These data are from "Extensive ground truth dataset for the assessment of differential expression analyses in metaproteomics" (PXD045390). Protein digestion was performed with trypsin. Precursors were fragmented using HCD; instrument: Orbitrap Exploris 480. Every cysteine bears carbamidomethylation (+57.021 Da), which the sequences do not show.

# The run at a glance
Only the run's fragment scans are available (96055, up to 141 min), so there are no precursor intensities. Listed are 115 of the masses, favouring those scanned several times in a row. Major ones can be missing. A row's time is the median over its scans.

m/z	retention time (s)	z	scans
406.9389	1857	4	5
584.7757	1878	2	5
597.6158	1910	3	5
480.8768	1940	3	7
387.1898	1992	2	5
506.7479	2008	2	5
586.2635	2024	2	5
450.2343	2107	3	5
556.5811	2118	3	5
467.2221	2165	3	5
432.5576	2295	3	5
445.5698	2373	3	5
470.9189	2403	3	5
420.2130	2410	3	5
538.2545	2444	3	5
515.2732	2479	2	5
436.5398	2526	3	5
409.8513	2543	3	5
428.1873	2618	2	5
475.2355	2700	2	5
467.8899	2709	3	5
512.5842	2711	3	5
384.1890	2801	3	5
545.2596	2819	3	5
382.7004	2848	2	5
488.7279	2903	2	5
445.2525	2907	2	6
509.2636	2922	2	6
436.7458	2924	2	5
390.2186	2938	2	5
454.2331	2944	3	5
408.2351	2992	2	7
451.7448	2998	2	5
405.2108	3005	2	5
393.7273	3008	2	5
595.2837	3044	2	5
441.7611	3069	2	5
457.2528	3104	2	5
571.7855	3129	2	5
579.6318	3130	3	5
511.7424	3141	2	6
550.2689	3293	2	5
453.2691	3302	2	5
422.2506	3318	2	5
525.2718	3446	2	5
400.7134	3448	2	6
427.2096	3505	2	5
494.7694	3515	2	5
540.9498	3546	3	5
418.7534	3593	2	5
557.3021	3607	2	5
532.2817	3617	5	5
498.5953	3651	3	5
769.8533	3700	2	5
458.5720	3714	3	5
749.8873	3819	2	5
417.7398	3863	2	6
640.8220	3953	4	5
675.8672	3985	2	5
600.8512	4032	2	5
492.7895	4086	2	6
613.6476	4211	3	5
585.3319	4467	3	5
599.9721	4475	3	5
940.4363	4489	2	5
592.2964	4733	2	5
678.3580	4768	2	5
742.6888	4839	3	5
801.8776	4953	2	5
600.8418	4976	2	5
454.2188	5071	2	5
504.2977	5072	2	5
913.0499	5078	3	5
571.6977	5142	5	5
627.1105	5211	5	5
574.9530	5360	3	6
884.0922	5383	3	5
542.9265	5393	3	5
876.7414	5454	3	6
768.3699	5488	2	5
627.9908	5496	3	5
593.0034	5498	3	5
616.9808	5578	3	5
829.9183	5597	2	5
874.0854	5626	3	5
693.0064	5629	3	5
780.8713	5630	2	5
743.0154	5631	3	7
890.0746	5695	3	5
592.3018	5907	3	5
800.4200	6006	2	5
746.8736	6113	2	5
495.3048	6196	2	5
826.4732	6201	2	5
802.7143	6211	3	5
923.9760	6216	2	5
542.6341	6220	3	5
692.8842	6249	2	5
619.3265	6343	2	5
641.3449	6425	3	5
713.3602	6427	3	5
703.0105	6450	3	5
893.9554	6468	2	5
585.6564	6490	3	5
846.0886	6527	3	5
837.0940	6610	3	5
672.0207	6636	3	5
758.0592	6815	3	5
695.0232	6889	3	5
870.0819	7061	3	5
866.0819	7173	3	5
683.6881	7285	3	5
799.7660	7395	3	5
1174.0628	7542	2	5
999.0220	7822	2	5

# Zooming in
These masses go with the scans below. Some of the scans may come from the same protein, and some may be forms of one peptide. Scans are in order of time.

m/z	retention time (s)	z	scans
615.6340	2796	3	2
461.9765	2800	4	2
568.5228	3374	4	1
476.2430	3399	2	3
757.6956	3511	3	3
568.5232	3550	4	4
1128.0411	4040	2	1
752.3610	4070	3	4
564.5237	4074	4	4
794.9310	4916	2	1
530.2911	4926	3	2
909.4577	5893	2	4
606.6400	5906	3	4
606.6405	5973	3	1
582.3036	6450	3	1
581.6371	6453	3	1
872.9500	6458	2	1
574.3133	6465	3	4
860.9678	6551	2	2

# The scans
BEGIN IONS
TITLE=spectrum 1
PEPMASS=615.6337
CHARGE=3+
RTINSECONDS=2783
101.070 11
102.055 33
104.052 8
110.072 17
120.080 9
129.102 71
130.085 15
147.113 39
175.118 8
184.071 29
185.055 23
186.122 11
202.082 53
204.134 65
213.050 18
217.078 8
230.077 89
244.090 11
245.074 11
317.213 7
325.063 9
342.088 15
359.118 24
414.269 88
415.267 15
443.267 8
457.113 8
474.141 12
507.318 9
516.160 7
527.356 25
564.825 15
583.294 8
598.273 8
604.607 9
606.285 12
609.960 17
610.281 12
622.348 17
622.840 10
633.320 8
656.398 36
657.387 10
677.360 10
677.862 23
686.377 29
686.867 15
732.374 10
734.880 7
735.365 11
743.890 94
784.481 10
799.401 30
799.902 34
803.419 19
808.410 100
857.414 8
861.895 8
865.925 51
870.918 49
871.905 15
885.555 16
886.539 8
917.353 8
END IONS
Ion assignments: 147.11 = y1, 204.13 = y2, 317.21 = y3, 414.27 = y4, 527.36 = y5, 656.40 = y6, 784.48 = y7, 443.27 = y8++, 507.32 = y9++, 564.83 = y10++, 622.35 = y11++, 686.38 = y12++, 743.89 = y13++, 808.41 = y14++, 865.93 = y15++, 230.08 = b2, 359.12 = b3, 474.14 = b4, 129.10 = y1-H2O, 130.09 = y1-NH3, 186.12 = y2-H2O, 677.86 = y12-NH3++, 734.88 = y13-H2O++, 799.40 = y14-H2O++, 799.90 = y14-NH3++, 857.41 = y15-NH3++, 213.05 = b2-NH3, 342.09 = b3-NH3, 457.11 = b4-NH3, 202.08 = a2, 609.96 = precursor-NH3+++, 101.07 = Imm-Q, 102.06 = Imm-E
Potential peptides:
- NDEDQDDKTKELPLGK (prob. 99%)
Source protein: ATP-dependent Clp protease proteolytic subunit 3 (clpP3, Q1MDH4, Rhizobium johnstonii)

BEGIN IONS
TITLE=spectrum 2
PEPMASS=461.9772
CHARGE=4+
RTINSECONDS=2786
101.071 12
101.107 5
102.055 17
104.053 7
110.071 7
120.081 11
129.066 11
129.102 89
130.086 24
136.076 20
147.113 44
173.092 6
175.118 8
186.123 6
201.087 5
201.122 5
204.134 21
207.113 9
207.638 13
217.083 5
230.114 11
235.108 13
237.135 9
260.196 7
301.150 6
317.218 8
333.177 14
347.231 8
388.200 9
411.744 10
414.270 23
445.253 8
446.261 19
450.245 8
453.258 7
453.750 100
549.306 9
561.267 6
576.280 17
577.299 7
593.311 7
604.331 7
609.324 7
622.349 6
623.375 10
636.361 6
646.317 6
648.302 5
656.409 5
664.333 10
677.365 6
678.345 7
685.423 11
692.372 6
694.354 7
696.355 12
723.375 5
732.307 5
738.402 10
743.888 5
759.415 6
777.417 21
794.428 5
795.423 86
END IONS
Same neutral mass as scan 1, in a different charge state and at about the same time. The peaks in common include scan 1's y1, y2, y3, y4, y11++ and y13++.
Ion assignments: 147.11 = y1, 204.13 = y2, 317.22 = y3, 414.27 = y4, 207.64 = y4++, 622.35 = y11++, 743.89 = y13++, 129.10 = y1-H2O, 130.09 = y1-NH3, 677.37 = y12-H2O++, 101.07 = Imm-Q, 101.11 = Imm-K, 102.06 = Imm-E
Potential peptides:
- NDEDQDDKTKELPLGK (prob. 90%)
Source protein: ATP-dependent Clp protease proteolytic subunit 3 (clpP3, Q1MDH4, Rhizobium johnstonii)
Looks chimeric with: KGDYLSLK/2 at m/z 462.26, with 186.12 = b2, 260.20 = y2, 301.15 = b3, 347.23 = y3, 577.30 = b5, 623.38 = y5, 664.33 = b6, 738.40 = y6, 777.42 = b7, 795.42 = y7

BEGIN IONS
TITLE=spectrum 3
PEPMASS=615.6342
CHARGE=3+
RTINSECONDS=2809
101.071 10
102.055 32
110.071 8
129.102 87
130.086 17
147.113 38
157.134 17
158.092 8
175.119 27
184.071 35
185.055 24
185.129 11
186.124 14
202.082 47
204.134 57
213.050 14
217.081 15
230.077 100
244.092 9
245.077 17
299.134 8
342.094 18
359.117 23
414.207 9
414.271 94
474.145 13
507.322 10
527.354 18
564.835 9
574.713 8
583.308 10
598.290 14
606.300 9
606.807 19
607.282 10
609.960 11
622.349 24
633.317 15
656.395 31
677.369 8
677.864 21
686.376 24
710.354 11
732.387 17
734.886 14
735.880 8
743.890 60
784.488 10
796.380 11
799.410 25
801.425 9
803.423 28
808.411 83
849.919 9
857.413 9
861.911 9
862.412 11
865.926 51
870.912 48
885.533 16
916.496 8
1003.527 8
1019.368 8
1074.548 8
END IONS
The same neutral mass as scan 2, in a different charge state and at about the same time. Recurring here: that scan's y1, y2, y4, y11++ and y13++.
Ion assignments: 147.11 = y1, 204.13 = y2, 414.27 = y4, 527.35 = y5, 656.40 = y6, 784.49 = y7, 885.53 = y8, 507.32 = y9++, 564.84 = y10++, 622.35 = y11++, 686.38 = y12++, 743.89 = y13++, 808.41 = y14++, 865.93 = y15++, 230.08 = b2, 359.12 = b3, 474.15 = b4, 129.10 = y1-H2O, 130.09 = y1-NH3, 186.12 = y2-H2O, 677.37 = y12-H2O++, 677.86 = y12-NH3++, 734.89 = y13-H2O++, 799.41 = y14-H2O++, 857.41 = y15-NH3++, 213.05 = b2-NH3, 342.09 = b3-NH3, 202.08 = a2, 609.96 = precursor-NH3+++, 217.08 = internal DE-CO, 244.09 = internal DQ, 245.08 = internal DE, 101.07 = Imm-Q, 102.06 = Imm-E
Potential peptides:
- NDEDQDDKTKELPLGK (prob. 99%)
Source protein: ATP-dependent Clp protease proteolytic subunit 3 (clpP3, Q1MDH4, Rhizobium johnstonii)

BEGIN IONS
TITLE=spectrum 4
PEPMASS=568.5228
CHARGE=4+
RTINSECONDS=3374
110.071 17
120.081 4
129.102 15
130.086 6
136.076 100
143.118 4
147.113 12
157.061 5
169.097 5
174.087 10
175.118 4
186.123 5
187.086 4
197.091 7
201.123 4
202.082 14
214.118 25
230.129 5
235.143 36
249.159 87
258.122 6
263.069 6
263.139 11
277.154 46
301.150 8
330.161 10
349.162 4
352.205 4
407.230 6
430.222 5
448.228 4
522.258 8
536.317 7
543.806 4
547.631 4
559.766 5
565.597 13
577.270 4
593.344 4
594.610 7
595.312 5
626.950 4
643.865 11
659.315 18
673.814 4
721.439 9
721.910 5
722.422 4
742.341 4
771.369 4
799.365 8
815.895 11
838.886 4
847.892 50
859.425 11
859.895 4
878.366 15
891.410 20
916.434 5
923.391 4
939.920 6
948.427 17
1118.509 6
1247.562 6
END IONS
Ion assignments: 147.11 = y1, 407.23 = y3, 522.26 = y4, 659.32 = y5, 330.16 = y5++, 859.43 = y7, 430.22 = y7++, 1118.51 = y10, 559.77 = y10++, 1247.56 = y11, 673.81 = y12++, 742.34 = y13++, 799.37 = y15++, 847.89 = y16++, 565.60 = y16+++, 891.41 = y17++, 594.61 = y17+++, 948.43 = y18++, 277.15 = b2, 129.10 = y1-H2O, 130.09 = y1-NH3, 815.90 = y16-CH4SO++, 838.89 = y16-H2O++, 916.43 = y18-CH4SO++, 939.92 = y18-NH3++, 771.37 = b8-NH3, 249.16 = a2, 174.09 = internal NS-CO, 186.12 = internal VN-CO, 201.12 = internal SI, 202.08 = internal NS, 214.12 = internal VN, 235.14 = internal YV-CO, 263.07 = internal DM(+15.99), 263.14 = internal YV, 301.15 = internal VNS, 349.16 = internal PGGH, 448.23 = internal PGGHV, 577.27 = internal PGGHVE, 110.07 = Imm-H, 136.08 = Imm-Y
Potential peptides:
- IYVNSPGGHVESGDSIHDM(+15.99)IK (prob. 99%)
Source protein: ATP-dependent Clp protease proteolytic subunit 3 (clpP3, Q1MDH4, Rhizobium johnstonii)

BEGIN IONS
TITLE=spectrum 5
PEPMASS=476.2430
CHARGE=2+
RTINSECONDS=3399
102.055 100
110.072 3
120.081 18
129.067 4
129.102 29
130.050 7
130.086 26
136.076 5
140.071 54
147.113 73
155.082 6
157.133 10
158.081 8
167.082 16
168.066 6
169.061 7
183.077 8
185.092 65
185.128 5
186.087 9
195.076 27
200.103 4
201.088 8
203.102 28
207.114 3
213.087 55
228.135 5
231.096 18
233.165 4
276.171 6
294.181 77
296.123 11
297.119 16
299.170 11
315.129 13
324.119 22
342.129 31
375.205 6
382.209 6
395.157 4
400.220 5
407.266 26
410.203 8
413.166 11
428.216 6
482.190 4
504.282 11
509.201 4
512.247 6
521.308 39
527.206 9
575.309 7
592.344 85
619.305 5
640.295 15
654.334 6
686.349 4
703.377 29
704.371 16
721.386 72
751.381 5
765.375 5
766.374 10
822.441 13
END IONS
Ion assignments: 147.11 = y1, 294.18 = y2, 407.27 = y3, 521.31 = y4, 592.34 = y5, 721.39 = y6, 822.44 = y7, 231.10 = b2, 129.10 = y1-H2O, 130.09 = y1-NH3, 276.17 = y2-H2O, 504.28 = y4-NH3, 703.38 = y6-H2O, 213.09 = b2-H2O, 342.13 = b3-H2O, 413.17 = b4-H2O, 527.21 = b5-H2O, 640.30 = b6-H2O, 102.06 = a1, 203.10 = a2, 183.08 = internal EA-H2O, 186.09 = internal AN, 201.09 = internal EA, 228.14 = internal NL, 297.12 = internal EAN-H2O, 299.17 = internal ANL, 315.13 = internal EAN, 375.21 = internal NLF, 428.22 = internal EANL, 120.08 = Imm-F
Potential peptides:
- ETEANLFK (prob. 99%)
Source protein: ATP-dependent Clp protease proteolytic subunit 3 (clpP3, Q1MDH4, Rhizobium johnstonii)

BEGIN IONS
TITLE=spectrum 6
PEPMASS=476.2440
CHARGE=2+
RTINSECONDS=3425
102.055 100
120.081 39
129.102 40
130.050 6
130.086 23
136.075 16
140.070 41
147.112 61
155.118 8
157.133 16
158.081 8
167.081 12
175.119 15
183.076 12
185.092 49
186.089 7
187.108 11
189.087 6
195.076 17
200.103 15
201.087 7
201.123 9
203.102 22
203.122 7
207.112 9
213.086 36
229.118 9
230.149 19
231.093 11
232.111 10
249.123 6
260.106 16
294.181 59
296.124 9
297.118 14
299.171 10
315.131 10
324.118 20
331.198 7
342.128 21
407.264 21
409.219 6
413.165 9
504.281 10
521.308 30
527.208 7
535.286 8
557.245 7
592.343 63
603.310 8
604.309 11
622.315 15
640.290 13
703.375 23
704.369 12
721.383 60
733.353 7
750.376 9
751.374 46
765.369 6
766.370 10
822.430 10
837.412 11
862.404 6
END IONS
Same precursor as scan 5 and at about the same time. Recurring here: scan 5's b2, y1, y2, y3, y4, y5, y6 and y7.
Ion assignments: 147.11 = y1, 294.18 = y2, 407.26 = y3, 521.31 = y4, 592.34 = y5, 721.38 = y6, 822.43 = y7, 231.09 = b2, 129.10 = y1-H2O, 130.09 = y1-NH3, 504.28 = y4-NH3, 703.38 = y6-H2O, 213.09 = b2-H2O, 342.13 = b3-H2O, 413.17 = b4-H2O, 527.21 = b5-H2O, 640.29 = b6-H2O, 102.06 = a1, 203.10 = a2, 183.08 = internal EA-H2O, 186.09 = internal AN, 201.09 = internal EA, 297.12 = internal EAN-H2O, 299.17 = internal ANL, 315.13 = internal EAN, 120.08 = Imm-F
Potential peptides:
- ETEANLFK (prob. 99%)
Source protein: ATP-dependent Clp protease proteolytic subunit 3 (clpP3, Q1MDH4, Rhizobium johnstonii)

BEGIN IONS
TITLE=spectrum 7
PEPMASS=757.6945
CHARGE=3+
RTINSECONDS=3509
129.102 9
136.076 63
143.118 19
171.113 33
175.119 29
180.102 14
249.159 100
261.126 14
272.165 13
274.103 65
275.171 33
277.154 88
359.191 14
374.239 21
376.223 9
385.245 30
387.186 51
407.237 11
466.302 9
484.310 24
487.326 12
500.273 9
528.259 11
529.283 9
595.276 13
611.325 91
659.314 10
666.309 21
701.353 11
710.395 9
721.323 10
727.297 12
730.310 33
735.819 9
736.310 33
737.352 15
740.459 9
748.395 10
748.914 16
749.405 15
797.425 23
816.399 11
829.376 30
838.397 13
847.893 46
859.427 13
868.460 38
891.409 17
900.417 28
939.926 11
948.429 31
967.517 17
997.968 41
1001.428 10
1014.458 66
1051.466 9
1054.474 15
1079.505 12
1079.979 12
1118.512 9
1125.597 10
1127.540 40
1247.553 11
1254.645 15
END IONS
Same neutral mass as scan 4, in a different charge state, but 2 min later. Recurring here: scan 4's y3, y5, y7, y10, y11, y16++, y17++ and y18++.
Ion assignments: 407.24 = y3, 659.31 = y5, 859.43 = y7, 1118.51 = y10, 1247.55 = y11, 847.89 = y16++, 891.41 = y17++, 948.43 = y18++, 997.97 = y19++, 1079.51 = y20++, 277.15 = b2, 376.22 = b3, 129.10 = y1-H2O, 1014.46 = y9-NH3, 939.93 = y18-NH3++, 1054.47 = b20-NH3++, 249.16 = a2, 136.08 = Imm-Y
Potential peptides:
- IYVNSPGGHVESGDSIHDM(+15.99)IK (prob. 99%)
Source protein: ATP-dependent Clp protease proteolytic subunit 3 (clpP3, Q1MDH4, Rhizobium johnstonii)
Looks chimeric with: SDAIINAVSDTHDR/2 at m/z 757.36, with 175.12 = y1, 274.10 = b3, 387.19 = b4, 500.27 = b5, 730.31 = y6, 829.38 = y7, 900.42 = y8, 1127.54 = y10

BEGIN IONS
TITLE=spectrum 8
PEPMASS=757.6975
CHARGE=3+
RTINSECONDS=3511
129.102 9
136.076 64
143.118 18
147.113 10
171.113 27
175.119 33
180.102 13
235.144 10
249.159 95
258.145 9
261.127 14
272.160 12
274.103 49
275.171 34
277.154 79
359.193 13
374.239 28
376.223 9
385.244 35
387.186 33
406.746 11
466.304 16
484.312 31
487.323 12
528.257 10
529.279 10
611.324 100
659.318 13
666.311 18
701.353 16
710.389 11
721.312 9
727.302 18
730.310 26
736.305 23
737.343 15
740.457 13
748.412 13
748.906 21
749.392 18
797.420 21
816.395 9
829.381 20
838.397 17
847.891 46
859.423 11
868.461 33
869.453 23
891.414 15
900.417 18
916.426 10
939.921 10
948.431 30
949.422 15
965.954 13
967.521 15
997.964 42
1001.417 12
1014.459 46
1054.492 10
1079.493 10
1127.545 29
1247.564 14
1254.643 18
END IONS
The same neutral mass as scan 4, at another charge, but 2 min later. The peaks in common include that scan's b2, y1, y5, y7, y11, y16++, y17++ and y18++.
Ion assignments: 147.11 = y1, 659.32 = y5, 859.42 = y7, 1247.56 = y11, 847.89 = y16++, 891.41 = y17++, 948.43 = y18++, 997.96 = y19++, 1079.49 = y20++, 277.15 = b2, 376.22 = b3, 129.10 = y1-H2O, 1014.46 = y9-NH3, 916.43 = y18-CH4SO++, 939.92 = y18-NH3++, 249.16 = a2, 136.08 = Imm-Y
Potential peptides:
- IYVNSPGGHVESGDSIHDM(+15.99)IK (prob. 90%)
Source protein: ATP-dependent Clp protease proteolytic subunit 3 (clpP3, Q1MDH4, Rhizobium johnstonii)
Looks chimeric with: SDAIINAVSDTHDR/2 at m/z 757.36, with 175.12 = y1, 274.10 = b3, 387.19 = b4, 730.31 = y6, 829.38 = y7, 900.42 = y8, 1127.55 = y10

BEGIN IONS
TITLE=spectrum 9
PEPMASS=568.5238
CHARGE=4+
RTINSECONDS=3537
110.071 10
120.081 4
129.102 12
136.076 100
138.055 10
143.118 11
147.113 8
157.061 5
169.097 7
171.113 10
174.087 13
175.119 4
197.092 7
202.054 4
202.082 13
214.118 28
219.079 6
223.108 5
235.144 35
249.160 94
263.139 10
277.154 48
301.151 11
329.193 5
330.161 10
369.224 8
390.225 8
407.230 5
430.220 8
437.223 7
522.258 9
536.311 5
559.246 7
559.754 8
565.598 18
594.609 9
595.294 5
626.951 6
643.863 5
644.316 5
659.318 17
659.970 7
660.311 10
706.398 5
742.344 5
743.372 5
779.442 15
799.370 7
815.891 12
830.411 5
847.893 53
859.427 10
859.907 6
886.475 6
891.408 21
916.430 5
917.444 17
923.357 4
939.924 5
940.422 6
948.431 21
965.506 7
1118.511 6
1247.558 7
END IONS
Same precursor as scan 4, but 3 min later. The peaks in common include scan 4's y11, y13++, y15++, y16++, y16+++, y17++, y17+++ and y18++.
Ion assignments: 147.11 = y1, 407.23 = y3, 522.26 = y4, 659.32 = y5, 330.16 = y5++, 859.43 = y7, 430.22 = y7++, 1118.51 = y10, 559.75 = y10++, 1247.56 = y11, 742.34 = y13++, 799.37 = y15++, 847.89 = y16++, 565.60 = y16+++, 891.41 = y17++, 594.61 = y17+++, 948.43 = y18++, 277.15 = b2, 129.10 = y1-H2O, 815.89 = y16-CH4SO++, 916.43 = y18-CH4SO++, 939.92 = y18-NH3++, 249.16 = a2, 174.09 = internal NS-CO, 202.08 = internal NS, 214.12 = internal VN, 235.14 = internal YV-CO, 263.14 = internal YV, 301.15 = internal VNS, 110.07 = Imm-H, 136.08 = Imm-Y, 940.42 = y18-NH3++ iso1
Potential peptides:
- IYVNSPGGHVESGDSIHDM(+15.99)IK (prob. 99%)
Source protein: ATP-dependent Clp protease proteolytic subunit 3 (clpP3, Q1MDH4, Rhizobium johnstonii)

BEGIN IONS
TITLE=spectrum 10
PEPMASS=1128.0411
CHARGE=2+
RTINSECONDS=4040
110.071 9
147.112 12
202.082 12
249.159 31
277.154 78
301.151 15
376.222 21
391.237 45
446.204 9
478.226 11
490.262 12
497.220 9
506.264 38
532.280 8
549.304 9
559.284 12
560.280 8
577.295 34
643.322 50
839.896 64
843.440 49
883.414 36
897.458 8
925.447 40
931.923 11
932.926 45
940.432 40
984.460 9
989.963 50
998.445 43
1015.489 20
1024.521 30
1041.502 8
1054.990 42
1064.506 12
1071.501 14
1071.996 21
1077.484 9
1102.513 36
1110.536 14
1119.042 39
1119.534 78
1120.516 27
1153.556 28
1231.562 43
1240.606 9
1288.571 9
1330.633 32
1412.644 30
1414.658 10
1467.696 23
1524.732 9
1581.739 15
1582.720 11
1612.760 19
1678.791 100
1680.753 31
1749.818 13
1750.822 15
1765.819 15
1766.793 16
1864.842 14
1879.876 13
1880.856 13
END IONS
Against scan 7, this peptide measures about 15.99 Da lighter. Shared peaks include scan 7's b2 and b3. Moved by the same mass: scan 7's y3 to 391.24, y5 to 643.32, y7 to 843.44, y10 to 1102.51, y11 to 1231.56.
Ion assignments: 147.11 = y1, 391.24 = y3, 506.26 = y4, 643.32 = y5, 843.44 = y7, 1015.49 = y9, 1102.51 = y10, 1231.56 = y11, 1330.63 = y12, 1467.70 = y13, 1581.74 = y15, 1678.79 = y16, 839.90 = y16++, 1765.82 = y17, 883.41 = y17++, 1879.88 = y18, 940.43 = y18++, 989.96 = y19++, 1071.50 = y20++, 277.15 = b2, 376.22 = b3, 490.26 = b4, 577.30 = b5, 925.45 = b9, 1024.52 = b10, 1153.56 = b11, 1240.61 = b12, 1412.64 = b14, 1612.76 = b16, 1749.82 = b17, 1864.84 = b18, 932.93 = b18++, 998.45 = b19++, 1054.99 = b20++, 931.92 = y18-NH3++, 559.28 = b5-H2O, 249.16 = a2, 549.30 = a5, 897.46 = a9, 1119.04 = precursor-H2O++, 1119.53 = precursor-NH3++, 202.08 = internal NS, 301.15 = internal VNS, 497.22 = internal IHDM, 110.07 = Imm-H, 1072.00 = y20++ iso1, 1750.82 = b17 iso1
Potential peptides:
- IYVNSPGGHVESGDSIHDMIK (prob. 99%)
Source protein: ATP-dependent Clp protease proteolytic subunit 3 (clpP3, Q1MDH4, Rhizobium johnstonii)

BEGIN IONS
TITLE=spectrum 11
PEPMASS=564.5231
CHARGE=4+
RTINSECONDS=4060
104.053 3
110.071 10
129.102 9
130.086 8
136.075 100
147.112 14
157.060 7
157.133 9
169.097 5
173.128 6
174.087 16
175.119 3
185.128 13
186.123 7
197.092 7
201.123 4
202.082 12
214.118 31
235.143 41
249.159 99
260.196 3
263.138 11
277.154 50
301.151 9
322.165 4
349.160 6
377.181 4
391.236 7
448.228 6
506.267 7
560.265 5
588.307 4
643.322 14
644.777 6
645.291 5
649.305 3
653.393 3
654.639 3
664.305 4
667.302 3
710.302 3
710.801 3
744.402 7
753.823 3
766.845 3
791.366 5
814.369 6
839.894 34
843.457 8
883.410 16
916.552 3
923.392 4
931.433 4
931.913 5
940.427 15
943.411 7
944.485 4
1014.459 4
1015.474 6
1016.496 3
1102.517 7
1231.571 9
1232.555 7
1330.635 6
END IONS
Same neutral mass as scan 10, at another charge and at about the same time. Recurring here: scan 10's y5, y9, y10, y11, y12, y16++, y17++ and y18++.
Ion assignments: 147.11 = y1, 260.20 = y2, 391.24 = y3, 506.27 = y4, 643.32 = y5, 322.17 = y5++, 1015.47 = y9, 1102.52 = y10, 1231.57 = y11, 1330.64 = y12, 791.37 = y15++, 839.89 = y16++, 560.27 = y16+++, 883.41 = y17++, 940.43 = y18++, 277.15 = b2, 649.31 = b13++, 129.10 = y1-H2O, 130.09 = y1-NH3, 931.43 = y18-H2O++, 931.91 = y18-NH3++, 249.16 = a2, 173.13 = internal SI-CO, 174.09 = internal NS-CO, 186.12 = internal VN-CO, 201.12 = internal SI, 202.08 = internal NS, 214.12 = internal VN, 235.14 = internal YV-CO, 263.14 = internal YV, 301.15 = internal VNS, 349.16 = internal PGGH, 377.18 = internal YVN, 448.23 = internal PGGHV, 104.05 = Imm-M, 110.07 = Imm-H, 136.08 = Imm-Y
Potential peptides:
- IYVNSPGGHVESGDSIHDMIK (prob. 99%)
Source protein: ATP-dependent Clp protease proteolytic subunit 3 (clpP3, Q1MDH4, Rhizobium johnstonii)

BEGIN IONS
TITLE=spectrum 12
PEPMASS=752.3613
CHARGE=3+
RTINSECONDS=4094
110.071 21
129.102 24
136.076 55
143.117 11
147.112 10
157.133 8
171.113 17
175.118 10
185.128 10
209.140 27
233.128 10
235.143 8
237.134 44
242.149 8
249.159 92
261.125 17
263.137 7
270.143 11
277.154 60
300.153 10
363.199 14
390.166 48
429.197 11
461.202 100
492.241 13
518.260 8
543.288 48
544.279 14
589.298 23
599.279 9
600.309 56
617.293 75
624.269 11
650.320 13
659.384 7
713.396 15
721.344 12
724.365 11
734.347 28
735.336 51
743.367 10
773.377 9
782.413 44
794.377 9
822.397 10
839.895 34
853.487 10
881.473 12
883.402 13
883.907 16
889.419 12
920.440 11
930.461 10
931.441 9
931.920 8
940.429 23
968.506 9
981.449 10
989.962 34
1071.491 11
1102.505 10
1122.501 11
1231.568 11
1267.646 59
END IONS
Same neutral mass as scan 11, at another charge. Shared peaks include scan 11's b2, y1, y10, y11, y16++, y17++ and y18++.
Ion assignments: 147.11 = y1, 1102.51 = y10, 1231.57 = y11, 734.35 = y13++, 839.90 = y16++, 883.40 = y17++, 940.43 = y18++, 989.96 = y19++, 1071.49 = y20++, 277.15 = b2, 129.10 = y1-H2O, 931.44 = y18-H2O++, 931.92 = y18-NH3++, 981.45 = y19-NH3++, 249.16 = a2, 110.07 = Imm-H, 136.08 = Imm-Y, 883.91 = y17++ iso1
Potential peptides:
- IYVNSPGGHVESGDSIHDMIK (prob. 90%)
Source protein: ATP-dependent Clp protease proteolytic subunit 3 (clpP3, Q1MDH4, Rhizobium johnstonii)

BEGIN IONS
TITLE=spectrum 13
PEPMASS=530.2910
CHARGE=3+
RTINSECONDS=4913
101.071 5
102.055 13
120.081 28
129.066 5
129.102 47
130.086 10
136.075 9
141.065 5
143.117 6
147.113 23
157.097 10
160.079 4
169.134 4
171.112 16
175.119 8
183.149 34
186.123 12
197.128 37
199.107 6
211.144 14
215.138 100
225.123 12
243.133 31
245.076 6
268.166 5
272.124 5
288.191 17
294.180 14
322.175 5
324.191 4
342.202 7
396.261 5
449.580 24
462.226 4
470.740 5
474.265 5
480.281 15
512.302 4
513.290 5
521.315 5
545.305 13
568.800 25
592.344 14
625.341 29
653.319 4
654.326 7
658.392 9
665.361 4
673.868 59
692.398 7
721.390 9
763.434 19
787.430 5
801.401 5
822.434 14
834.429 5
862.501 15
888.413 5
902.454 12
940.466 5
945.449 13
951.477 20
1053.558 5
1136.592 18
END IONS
Relative to scan 6, the neutral mass is about 637.38 Da heavier. Shared peaks include scan 6's y1, y2, y5, y6 and y7.
Ion assignments: 147.11 = y1, 294.18 = y2, 592.34 = y5, 721.39 = y6, 822.43 = y7, 951.48 = y8, 1136.59 = y10, 568.80 = y10++, 625.34 = y11++, 673.87 = y12++, 449.58 = y12+++, 243.13 = b2, 129.10 = y1-H2O, 130.09 = y1-NH3, 665.36 = y12-NH3++, 225.12 = b2-H2O, 322.18 = b3-H2O, 102.06 = a1, 215.14 = a2, 143.12 = internal LG-CO, 171.11 = internal LG, 183.15 = internal LP-CO, 186.12 = internal GK, 211.14 = internal LP, 268.17 = internal PLG, 396.26 = internal PLGK, 120.08 = Imm-F
Potential peptides:
- ELPLGKETEANLFK (prob. 99%)
Source protein: ATP-dependent Clp protease proteolytic subunit 3 (clpP3, Q1MDH4, Rhizobium johnstonii)

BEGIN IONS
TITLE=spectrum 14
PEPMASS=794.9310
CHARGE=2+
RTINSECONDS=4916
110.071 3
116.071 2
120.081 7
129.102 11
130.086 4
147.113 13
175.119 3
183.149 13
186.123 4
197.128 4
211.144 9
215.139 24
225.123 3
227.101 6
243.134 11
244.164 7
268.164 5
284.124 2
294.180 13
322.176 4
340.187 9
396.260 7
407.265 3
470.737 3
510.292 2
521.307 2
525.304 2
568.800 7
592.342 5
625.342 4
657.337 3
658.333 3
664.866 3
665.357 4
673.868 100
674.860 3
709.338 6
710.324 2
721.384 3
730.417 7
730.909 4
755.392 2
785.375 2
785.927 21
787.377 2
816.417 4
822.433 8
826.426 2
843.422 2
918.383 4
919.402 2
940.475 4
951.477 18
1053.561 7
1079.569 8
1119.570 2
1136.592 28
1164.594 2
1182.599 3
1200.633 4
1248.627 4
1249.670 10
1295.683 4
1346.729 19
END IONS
The same neutral mass as scan 13, in a different charge state and at about the same time. Recurring here: scan 13's y5, y6, y7, y8, y10, y10++, y11++ and y12++.
Ion assignments: 147.11 = y1, 294.18 = y2, 407.27 = y3, 521.31 = y4, 592.34 = y5, 721.38 = y6, 822.43 = y7, 951.48 = y8, 1079.57 = y9, 1136.59 = y10, 568.80 = y10++, 1249.67 = y11, 625.34 = y11++, 1346.73 = y12, 673.87 = y12++, 730.42 = y13++, 243.13 = b2, 340.19 = b3, 510.29 = b5, 1182.60 = b11, 1295.68 = b12, 129.10 = y1-H2O, 130.09 = y1-NH3, 1119.57 = y10-NH3, 664.87 = y12-H2O++, 665.36 = y12-NH3++, 225.12 = b2-H2O, 322.18 = b3-H2O, 1164.59 = b11-H2O, 215.14 = a2, 785.93 = precursor-H2O++, 183.15 = internal LP-CO, 186.12 = internal GK, 211.14 = internal LP, 268.16 = internal PLG, 396.26 = internal PLGK, 525.30 = internal PLGKE, 120.08 = Imm-F
Potential peptides:
- ELPLGKETEANLFK (prob. 99%)
Source protein: ATP-dependent Clp protease proteolytic subunit 3 (clpP3, Q1MDH4, Rhizobium johnstonii)

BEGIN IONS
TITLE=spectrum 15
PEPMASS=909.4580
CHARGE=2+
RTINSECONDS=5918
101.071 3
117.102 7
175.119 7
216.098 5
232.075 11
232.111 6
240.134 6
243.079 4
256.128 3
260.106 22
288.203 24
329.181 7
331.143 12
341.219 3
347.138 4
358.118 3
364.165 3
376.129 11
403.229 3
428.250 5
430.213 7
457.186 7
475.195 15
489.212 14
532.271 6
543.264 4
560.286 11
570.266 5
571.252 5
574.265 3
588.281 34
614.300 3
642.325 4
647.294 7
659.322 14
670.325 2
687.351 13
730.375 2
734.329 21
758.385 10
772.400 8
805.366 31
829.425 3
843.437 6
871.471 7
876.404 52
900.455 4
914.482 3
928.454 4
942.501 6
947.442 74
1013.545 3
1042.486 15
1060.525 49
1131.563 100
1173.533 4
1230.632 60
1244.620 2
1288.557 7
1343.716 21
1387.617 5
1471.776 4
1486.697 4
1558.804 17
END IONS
Ion assignments: 175.12 = y1, 288.20 = y2, 403.23 = y3, 532.27 = y4, 647.29 = y5, 734.33 = y6, 805.37 = y7, 876.40 = y8, 947.44 = y9, 1060.53 = y10, 1131.56 = y11, 1230.63 = y12, 1343.72 = y13, 1471.78 = y14, 1558.80 = y15, 260.11 = b2, 347.14 = b3, 475.20 = b4, 588.28 = b5, 687.35 = b6, 758.39 = b7, 871.47 = b8, 942.50 = b9, 1013.55 = b10, 457.19 = b4-H2O, 570.27 = b5-H2O, 571.25 = b5-NH3, 670.33 = b6-NH3, 232.11 = a2, 560.29 = a5, 900.46 = precursor-H2O++, 216.10 = internal SQ, 329.18 = internal SQL, 341.22 = internal QLV, 358.12 = internal CSQ-H2O, 376.13 = internal CSQ, 428.25 = internal SQLV, 489.21 = internal CSQL, 101.07 = Imm-Q
Potential peptides:
- VCSQLVALAAASDEDIR (prob. 99%)
Source protein: ATP-dependent Clp protease proteolytic subunit 3 (clpP3, Q1MDH4, Rhizobium johnstonii)

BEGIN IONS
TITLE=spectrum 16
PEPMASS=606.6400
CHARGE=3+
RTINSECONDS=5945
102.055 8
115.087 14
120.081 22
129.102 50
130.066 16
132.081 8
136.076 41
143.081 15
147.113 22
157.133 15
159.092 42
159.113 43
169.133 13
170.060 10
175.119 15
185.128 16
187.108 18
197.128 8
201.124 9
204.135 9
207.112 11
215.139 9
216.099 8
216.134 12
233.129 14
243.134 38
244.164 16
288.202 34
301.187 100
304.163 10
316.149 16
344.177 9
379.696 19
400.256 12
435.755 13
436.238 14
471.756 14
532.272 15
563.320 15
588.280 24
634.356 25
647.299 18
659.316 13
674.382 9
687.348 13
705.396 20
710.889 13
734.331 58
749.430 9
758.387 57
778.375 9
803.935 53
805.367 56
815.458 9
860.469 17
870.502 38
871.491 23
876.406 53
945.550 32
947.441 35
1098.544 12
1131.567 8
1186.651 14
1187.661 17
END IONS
The same neutral mass as scan 15, at another charge and at about the same time. Recurring here: scan 15's y2, y4, y5, y6, y7, y8, y9 and y11.
Ion assignments: 175.12 = y1, 288.20 = y2, 532.27 = y4, 647.30 = y5, 734.33 = y6, 805.37 = y7, 876.41 = y8, 947.44 = y9, 1131.57 = y11, 588.28 = b5, 687.35 = b6, 758.39 = b7, 102.06 = Imm-E
Potential peptides:
- VCSQLVALAAASDEDIR (prob. 98%)
Source protein: ATP-dependent Clp protease proteolytic subunit 3 (clpP3, Q1MDH4, Rhizobium johnstonii)
Looks chimeric with: SVEMSKPVPRPGILDIAAYVPGK/4 at m/z 606.84, with 147.11 = y1, 187.11 = b2, 204.14 = y2, 301.19 = y3, 316.15 = b3, 400.26 = y4, 563.32 = y5, 634.36 = y6, 705.40 = y7

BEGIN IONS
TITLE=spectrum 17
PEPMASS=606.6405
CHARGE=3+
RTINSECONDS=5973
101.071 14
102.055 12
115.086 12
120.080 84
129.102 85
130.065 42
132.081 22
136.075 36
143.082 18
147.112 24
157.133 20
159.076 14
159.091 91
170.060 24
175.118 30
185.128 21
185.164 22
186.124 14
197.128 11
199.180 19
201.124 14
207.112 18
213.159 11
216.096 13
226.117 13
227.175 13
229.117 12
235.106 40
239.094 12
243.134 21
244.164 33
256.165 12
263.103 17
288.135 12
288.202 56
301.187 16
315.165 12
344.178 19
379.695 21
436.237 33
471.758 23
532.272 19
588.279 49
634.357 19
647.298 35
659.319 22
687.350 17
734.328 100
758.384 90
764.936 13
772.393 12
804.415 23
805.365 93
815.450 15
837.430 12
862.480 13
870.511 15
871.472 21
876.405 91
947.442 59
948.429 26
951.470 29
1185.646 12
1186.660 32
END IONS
The same precursor as scan 16 and at about the same time. Recurring here: scan 16's y1, y2, y4, y5, y6, y7, y8 and y9.
Ion assignments: 175.12 = y1, 288.20 = y2, 532.27 = y4, 647.30 = y5, 734.33 = y6, 805.37 = y7, 876.41 = y8, 947.44 = y9, 588.28 = b5, 687.35 = b6, 758.38 = b7, 871.47 = b8, 256.17 = internal ALA, 101.07 = Imm-Q, 102.06 = Imm-E
Potential peptides:
- VCSQLVALAAASDEDIR (prob. 99%)
Source protein: ATP-dependent Clp protease proteolytic subunit 3 (clpP3, Q1MDH4, Rhizobium johnstonii)

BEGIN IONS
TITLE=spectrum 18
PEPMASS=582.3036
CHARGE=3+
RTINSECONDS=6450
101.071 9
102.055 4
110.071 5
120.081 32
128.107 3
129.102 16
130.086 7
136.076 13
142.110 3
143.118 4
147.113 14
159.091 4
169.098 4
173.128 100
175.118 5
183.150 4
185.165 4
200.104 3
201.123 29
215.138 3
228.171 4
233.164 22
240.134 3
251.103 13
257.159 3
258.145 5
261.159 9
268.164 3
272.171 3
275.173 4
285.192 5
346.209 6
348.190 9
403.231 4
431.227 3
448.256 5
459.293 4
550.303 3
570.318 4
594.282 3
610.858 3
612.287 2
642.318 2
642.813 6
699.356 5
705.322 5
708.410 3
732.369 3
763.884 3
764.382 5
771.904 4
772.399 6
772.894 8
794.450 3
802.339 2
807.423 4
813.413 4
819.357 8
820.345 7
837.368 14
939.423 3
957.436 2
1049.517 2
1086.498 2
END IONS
Ion assignments: 147.11 = y1, 275.17 = y2, 346.21 = y3, 459.29 = y4, 612.29 = y5, 642.81 = y11++, 699.36 = y12++, 772.89 = y13++, 201.12 = b2, 348.19 = b3, 129.10 = y1-H2O, 130.09 = y1-NH3, 257.16 = y2-H2O, 258.15 = y2-NH3, 594.28 = y5-H2O, 837.37 = y7-NH3, 763.88 = y13-H2O++, 764.38 = y13-NH3++, 173.13 = a2, 200.10 = internal AQ, 233.16 = internal IF-CO, 261.16 = internal IF, 268.16 = internal GPI, 431.23 = internal IYGP, 101.07 = Imm-Q, 120.08 = Imm-F, 136.08 = Imm-Y
Potential peptides:
- SIFIYGPINQELAQK with an aluminium ion in place of three protons (+23.958 Da) (unlocalised) (prob. 90%)
Source protein: ATP-dependent Clp protease proteolytic subunit 3 (clpP3, Q1MDH4, Rhizobium johnstonii)

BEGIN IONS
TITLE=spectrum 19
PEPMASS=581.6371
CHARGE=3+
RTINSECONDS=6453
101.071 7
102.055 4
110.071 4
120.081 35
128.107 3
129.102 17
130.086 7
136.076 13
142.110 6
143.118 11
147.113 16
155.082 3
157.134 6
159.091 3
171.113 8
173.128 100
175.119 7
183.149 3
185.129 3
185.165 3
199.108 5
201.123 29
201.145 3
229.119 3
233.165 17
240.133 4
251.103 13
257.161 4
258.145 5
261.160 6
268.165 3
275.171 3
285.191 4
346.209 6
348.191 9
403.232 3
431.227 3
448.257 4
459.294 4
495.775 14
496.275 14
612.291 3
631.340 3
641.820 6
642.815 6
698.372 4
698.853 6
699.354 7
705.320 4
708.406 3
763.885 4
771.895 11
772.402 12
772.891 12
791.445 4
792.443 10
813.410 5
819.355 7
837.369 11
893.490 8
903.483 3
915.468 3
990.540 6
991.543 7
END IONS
Against scan 18, the neutral mass is about 2.00 Da lighter. Shared peaks include that scan's b2, b3, y1, y2, y3 and y4. Moved by the same mass, divided by the ion's charge: scan 18's y11++ to 641.82, y12++ to 698.37, y13++ to 771.90.
Ion assignments: 147.11 = y1, 275.17 = y2, 346.21 = y3, 459.29 = y4, 641.82 = y11++, 698.37 = y12++, 771.90 = y13++, 201.12 = b2, 348.19 = b3, 129.10 = y1-H2O, 130.09 = y1-NH3, 257.16 = y2-H2O, 258.15 = y2-NH3, 173.13 = a2, 155.08 = internal GP, 157.13 = internal LA-CO, 185.13 = internal LA, 233.17 = internal IF-CO, 261.16 = internal IF, 268.17 = internal GPI, 431.23 = internal IYGP, 101.07 = Imm-Q, 120.08 = Imm-F, 136.08 = Imm-Y, 772.40 = y13++ iso1
Potential peptides:
- SIFIYGPINQELAQK with a sodium ion in place of a proton (+21.982 Da) (unlocalised) (prob. 90%)
Source protein: ATP-dependent Clp protease proteolytic subunit 3 (clpP3, Q1MDH4, Rhizobium johnstonii)

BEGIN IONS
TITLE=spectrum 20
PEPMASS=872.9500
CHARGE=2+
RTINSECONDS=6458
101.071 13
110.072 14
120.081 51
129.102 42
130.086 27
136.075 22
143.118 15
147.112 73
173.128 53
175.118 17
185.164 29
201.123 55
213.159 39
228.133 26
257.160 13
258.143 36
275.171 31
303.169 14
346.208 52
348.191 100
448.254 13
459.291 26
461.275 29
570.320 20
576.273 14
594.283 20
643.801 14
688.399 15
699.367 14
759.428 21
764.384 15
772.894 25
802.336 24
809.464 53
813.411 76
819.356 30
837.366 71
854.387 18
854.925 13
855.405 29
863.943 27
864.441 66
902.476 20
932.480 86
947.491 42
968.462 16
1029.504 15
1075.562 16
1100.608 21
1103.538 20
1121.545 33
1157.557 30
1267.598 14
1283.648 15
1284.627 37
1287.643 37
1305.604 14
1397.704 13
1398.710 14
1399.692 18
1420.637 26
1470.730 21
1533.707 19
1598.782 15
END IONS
Same neutral mass and time as scan 18, whose b2, b3, y2, y3, y4, y12++ and y13++ recur. So this is probably the same peptide, although on its own this scan gives no match.
Ion assignments: none made
Potential peptides: no reliable match

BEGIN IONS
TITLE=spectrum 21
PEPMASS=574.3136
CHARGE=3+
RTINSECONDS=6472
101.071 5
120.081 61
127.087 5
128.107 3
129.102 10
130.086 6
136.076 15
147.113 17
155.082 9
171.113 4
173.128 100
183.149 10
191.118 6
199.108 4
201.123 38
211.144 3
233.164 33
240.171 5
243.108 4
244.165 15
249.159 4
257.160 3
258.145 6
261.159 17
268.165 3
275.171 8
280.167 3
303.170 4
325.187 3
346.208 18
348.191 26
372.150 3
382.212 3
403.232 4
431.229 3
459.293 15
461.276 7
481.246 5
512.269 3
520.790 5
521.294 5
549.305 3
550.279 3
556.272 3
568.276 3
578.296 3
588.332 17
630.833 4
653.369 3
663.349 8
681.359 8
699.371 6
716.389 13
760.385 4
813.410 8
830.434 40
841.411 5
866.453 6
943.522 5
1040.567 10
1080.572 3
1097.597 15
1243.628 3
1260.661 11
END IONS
Relative to scan 19, the neutral mass is about 21.97 Da lighter. Shared peaks include that scan's b2, b3, y1, y2, y3 and y4. Shifted by that mass, divided by the ion's charge: scan 19's y11++ to 630.83.
Ion assignments: 147.11 = y1, 275.17 = y2, 346.21 = y3, 459.29 = y4, 588.33 = y5, 716.39 = y6, 830.43 = y7, 943.52 = y8, 1040.57 = y9, 520.79 = y9++, 1097.60 = y10, 549.31 = y10++, 1260.66 = y11, 630.83 = y11++, 201.12 = b2, 348.19 = b3, 461.28 = b4, 681.36 = b6, 129.10 = y1-H2O, 130.09 = y1-NH3, 257.16 = y2-H2O, 258.15 = y2-NH3, 699.37 = y6-NH3, 813.41 = y7-NH3, 1080.57 = y10-NH3, 1243.63 = y11-NH3, 663.35 = b6-H2O, 173.13 = a2, 653.37 = a6, 127.09 = internal GP-CO, 155.08 = internal GP, 183.15 = internal PI-CO, 211.14 = internal PI, 233.16 = internal IF-CO, 243.11 = internal NQ, 261.16 = internal IF, 268.17 = internal GPI, 325.19 = internal PIN, 372.15 = internal NQE, 431.23 = internal IYGP, 481.25 = internal FIYG, 101.07 = Imm-Q, 120.08 = Imm-F, 136.08 = Imm-Y, 521.29 = y9++ iso1
Potential peptides:
- SIFIYGPINQELAQK (prob. 99%)
Source protein: ATP-dependent Clp protease proteolytic subunit 3 (clpP3, Q1MDH4, Rhizobium johnstonii)

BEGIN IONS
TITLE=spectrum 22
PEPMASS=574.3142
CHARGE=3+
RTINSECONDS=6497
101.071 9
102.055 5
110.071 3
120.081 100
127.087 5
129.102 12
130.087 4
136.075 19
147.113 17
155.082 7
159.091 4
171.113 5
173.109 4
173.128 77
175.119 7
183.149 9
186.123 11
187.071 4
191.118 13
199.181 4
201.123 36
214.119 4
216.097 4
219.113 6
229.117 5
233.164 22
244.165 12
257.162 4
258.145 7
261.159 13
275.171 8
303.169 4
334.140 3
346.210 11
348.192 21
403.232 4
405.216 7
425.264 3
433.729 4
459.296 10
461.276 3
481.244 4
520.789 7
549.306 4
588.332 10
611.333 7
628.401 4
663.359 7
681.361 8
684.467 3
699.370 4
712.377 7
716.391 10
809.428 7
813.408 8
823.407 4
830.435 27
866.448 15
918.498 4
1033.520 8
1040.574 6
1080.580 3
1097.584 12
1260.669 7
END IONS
Same precursor as scan 21 and at about the same time. The peaks in common include scan 21's y5, y6, y7, y9, y9++, y10, y10++ and y11.
Ion assignments: 147.11 = y1, 275.17 = y2, 346.21 = y3, 459.30 = y4, 588.33 = y5, 716.39 = y6, 830.44 = y7, 1040.57 = y9, 520.79 = y9++, 1097.58 = y10, 549.31 = y10++, 1260.67 = y11, 201.12 = b2, 348.19 = b3, 461.28 = b4, 681.36 = b6, 129.10 = y1-H2O, 130.09 = y1-NH3, 257.16 = y2-H2O, 258.15 = y2-NH3, 699.37 = y6-NH3, 813.41 = y7-NH3, 1080.58 = y10-NH3, 663.36 = b6-H2O, 173.13 = a2, 127.09 = internal GP-CO, 155.08 = internal GP, 233.16 = internal IF-CO, 261.16 = internal IF, 481.24 = internal FIYG, 101.07 = Imm-Q, 102.06 = Imm-E, 120.08 = Imm-F, 136.08 = Imm-Y
Potential peptides:
- SIFIYGPINQELAQK (prob. 99%)
Source protein: ATP-dependent Clp protease proteolytic subunit 3 (clpP3, Q1MDH4, Rhizobium johnstonii)

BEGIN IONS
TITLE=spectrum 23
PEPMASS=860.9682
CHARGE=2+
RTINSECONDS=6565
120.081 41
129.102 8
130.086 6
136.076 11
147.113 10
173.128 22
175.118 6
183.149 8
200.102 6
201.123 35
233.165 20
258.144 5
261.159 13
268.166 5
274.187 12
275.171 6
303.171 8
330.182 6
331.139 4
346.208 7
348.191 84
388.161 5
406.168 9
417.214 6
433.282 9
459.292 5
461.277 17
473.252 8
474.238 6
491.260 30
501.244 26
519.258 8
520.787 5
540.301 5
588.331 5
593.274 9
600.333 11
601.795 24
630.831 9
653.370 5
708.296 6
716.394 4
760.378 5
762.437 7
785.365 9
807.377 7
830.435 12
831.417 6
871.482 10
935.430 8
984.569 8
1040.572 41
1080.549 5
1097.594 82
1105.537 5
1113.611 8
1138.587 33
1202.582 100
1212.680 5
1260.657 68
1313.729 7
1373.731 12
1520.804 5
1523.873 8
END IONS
Same neutral mass as scan 22, in a different charge state. Recurring here: scan 22's y4, y5, y6, y7, y9, y9++, y10 and y11.
Ion assignments: 147.11 = y1, 275.17 = y2, 346.21 = y3, 459.29 = y4, 588.33 = y5, 716.39 = y6, 830.44 = y7, 1040.57 = y9, 520.79 = y9++, 1097.59 = y10, 1260.66 = y11, 630.83 = y11++, 1373.73 = y12, 1520.80 = y13, 201.12 = b2, 348.19 = b3, 461.28 = b4, 129.10 = y1-H2O, 130.09 = y1-NH3, 258.14 = y2-NH3, 540.30 = y10-H2O++, 330.18 = b3-H2O, 173.13 = a2, 433.28 = a4, 200.10 = internal AQ, 233.17 = internal IF-CO, 261.16 = internal IF, 268.17 = internal GPI, 120.08 = Imm-F, 136.08 = Imm-Y
Potential peptides:
- SIFIYGPINQELAQK (prob. 99%)
Source protein: ATP-dependent Clp protease proteolytic subunit 3 (clpP3, Q1MDH4, Rhizobium johnstonii)
Looks chimeric with: GSGFGIPGIQVDGM(+15.99)DVR/2 at m/z 860.92, with 175.12 = y1, 274.19 = y2, 406.17 = b5, 519.26 = b6, 593.27 = y5, 708.30 = y6, 935.43 = y8, 1105.54 = y10, 1202.58 = y11

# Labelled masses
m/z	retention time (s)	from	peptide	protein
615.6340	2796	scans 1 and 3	NDEDQDDKTKELPLGK	clpP3
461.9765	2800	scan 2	NDEDQDDKTKELPLGK	clpP3
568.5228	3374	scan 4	IYVNSPGGHVESGDSIHDM(+15.99)IK	clpP3
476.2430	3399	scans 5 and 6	ETEANLFK	clpP3
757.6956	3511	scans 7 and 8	IYVNSPGGHVESGDSIHDM(+15.99)IK	clpP3
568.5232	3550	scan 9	IYVNSPGGHVESGDSIHDM(+15.99)IK	clpP3
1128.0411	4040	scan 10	IYVNSPGGHVESGDSIHDMIK	clpP3
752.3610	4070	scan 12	IYVNSPGGHVESGDSIHDMIK	clpP3
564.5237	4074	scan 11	IYVNSPGGHVESGDSIHDMIK	clpP3
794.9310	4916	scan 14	ELPLGKETEANLFK	clpP3
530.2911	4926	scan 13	ELPLGKETEANLFK	clpP3
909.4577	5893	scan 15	VCSQLVALAAASDEDIR	clpP3
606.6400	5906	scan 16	VCSQLVALAAASDEDIR	clpP3
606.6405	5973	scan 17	VCSQLVALAAASDEDIR	clpP3
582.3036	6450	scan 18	SIFIYGPINQELAQK, carrying an aluminium ion in place of three protons (+23.958 Da) at an undetermined site	clpP3
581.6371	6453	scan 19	SIFIYGPINQELAQK and a sodium ion in place of a proton (+21.982 Da), position not fixed by the fragments	clpP3
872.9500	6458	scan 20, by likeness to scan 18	SIFIYGPINQELAQK + an aluminium ion in place of three protons (+23.958 Da) (site open)	clpP3
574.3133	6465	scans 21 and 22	SIFIYGPINQELAQK	clpP3
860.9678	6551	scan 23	SIFIYGPINQELAQK	clpP3

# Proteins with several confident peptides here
- Scans 1, 2, 3, 4, 5, 6, 7, 8, 9, 10, 11, 12, 13, 14, 15, 16, 17, 18, 19, 21, 22 and 23: 6 peptides of ATP-dependent Clp protease proteolytic subunit 3 (clpP3, Q1MDH4, Rhizobium johnstonii). These scans cover residues 2-25 and 28-80 of its 194 residues.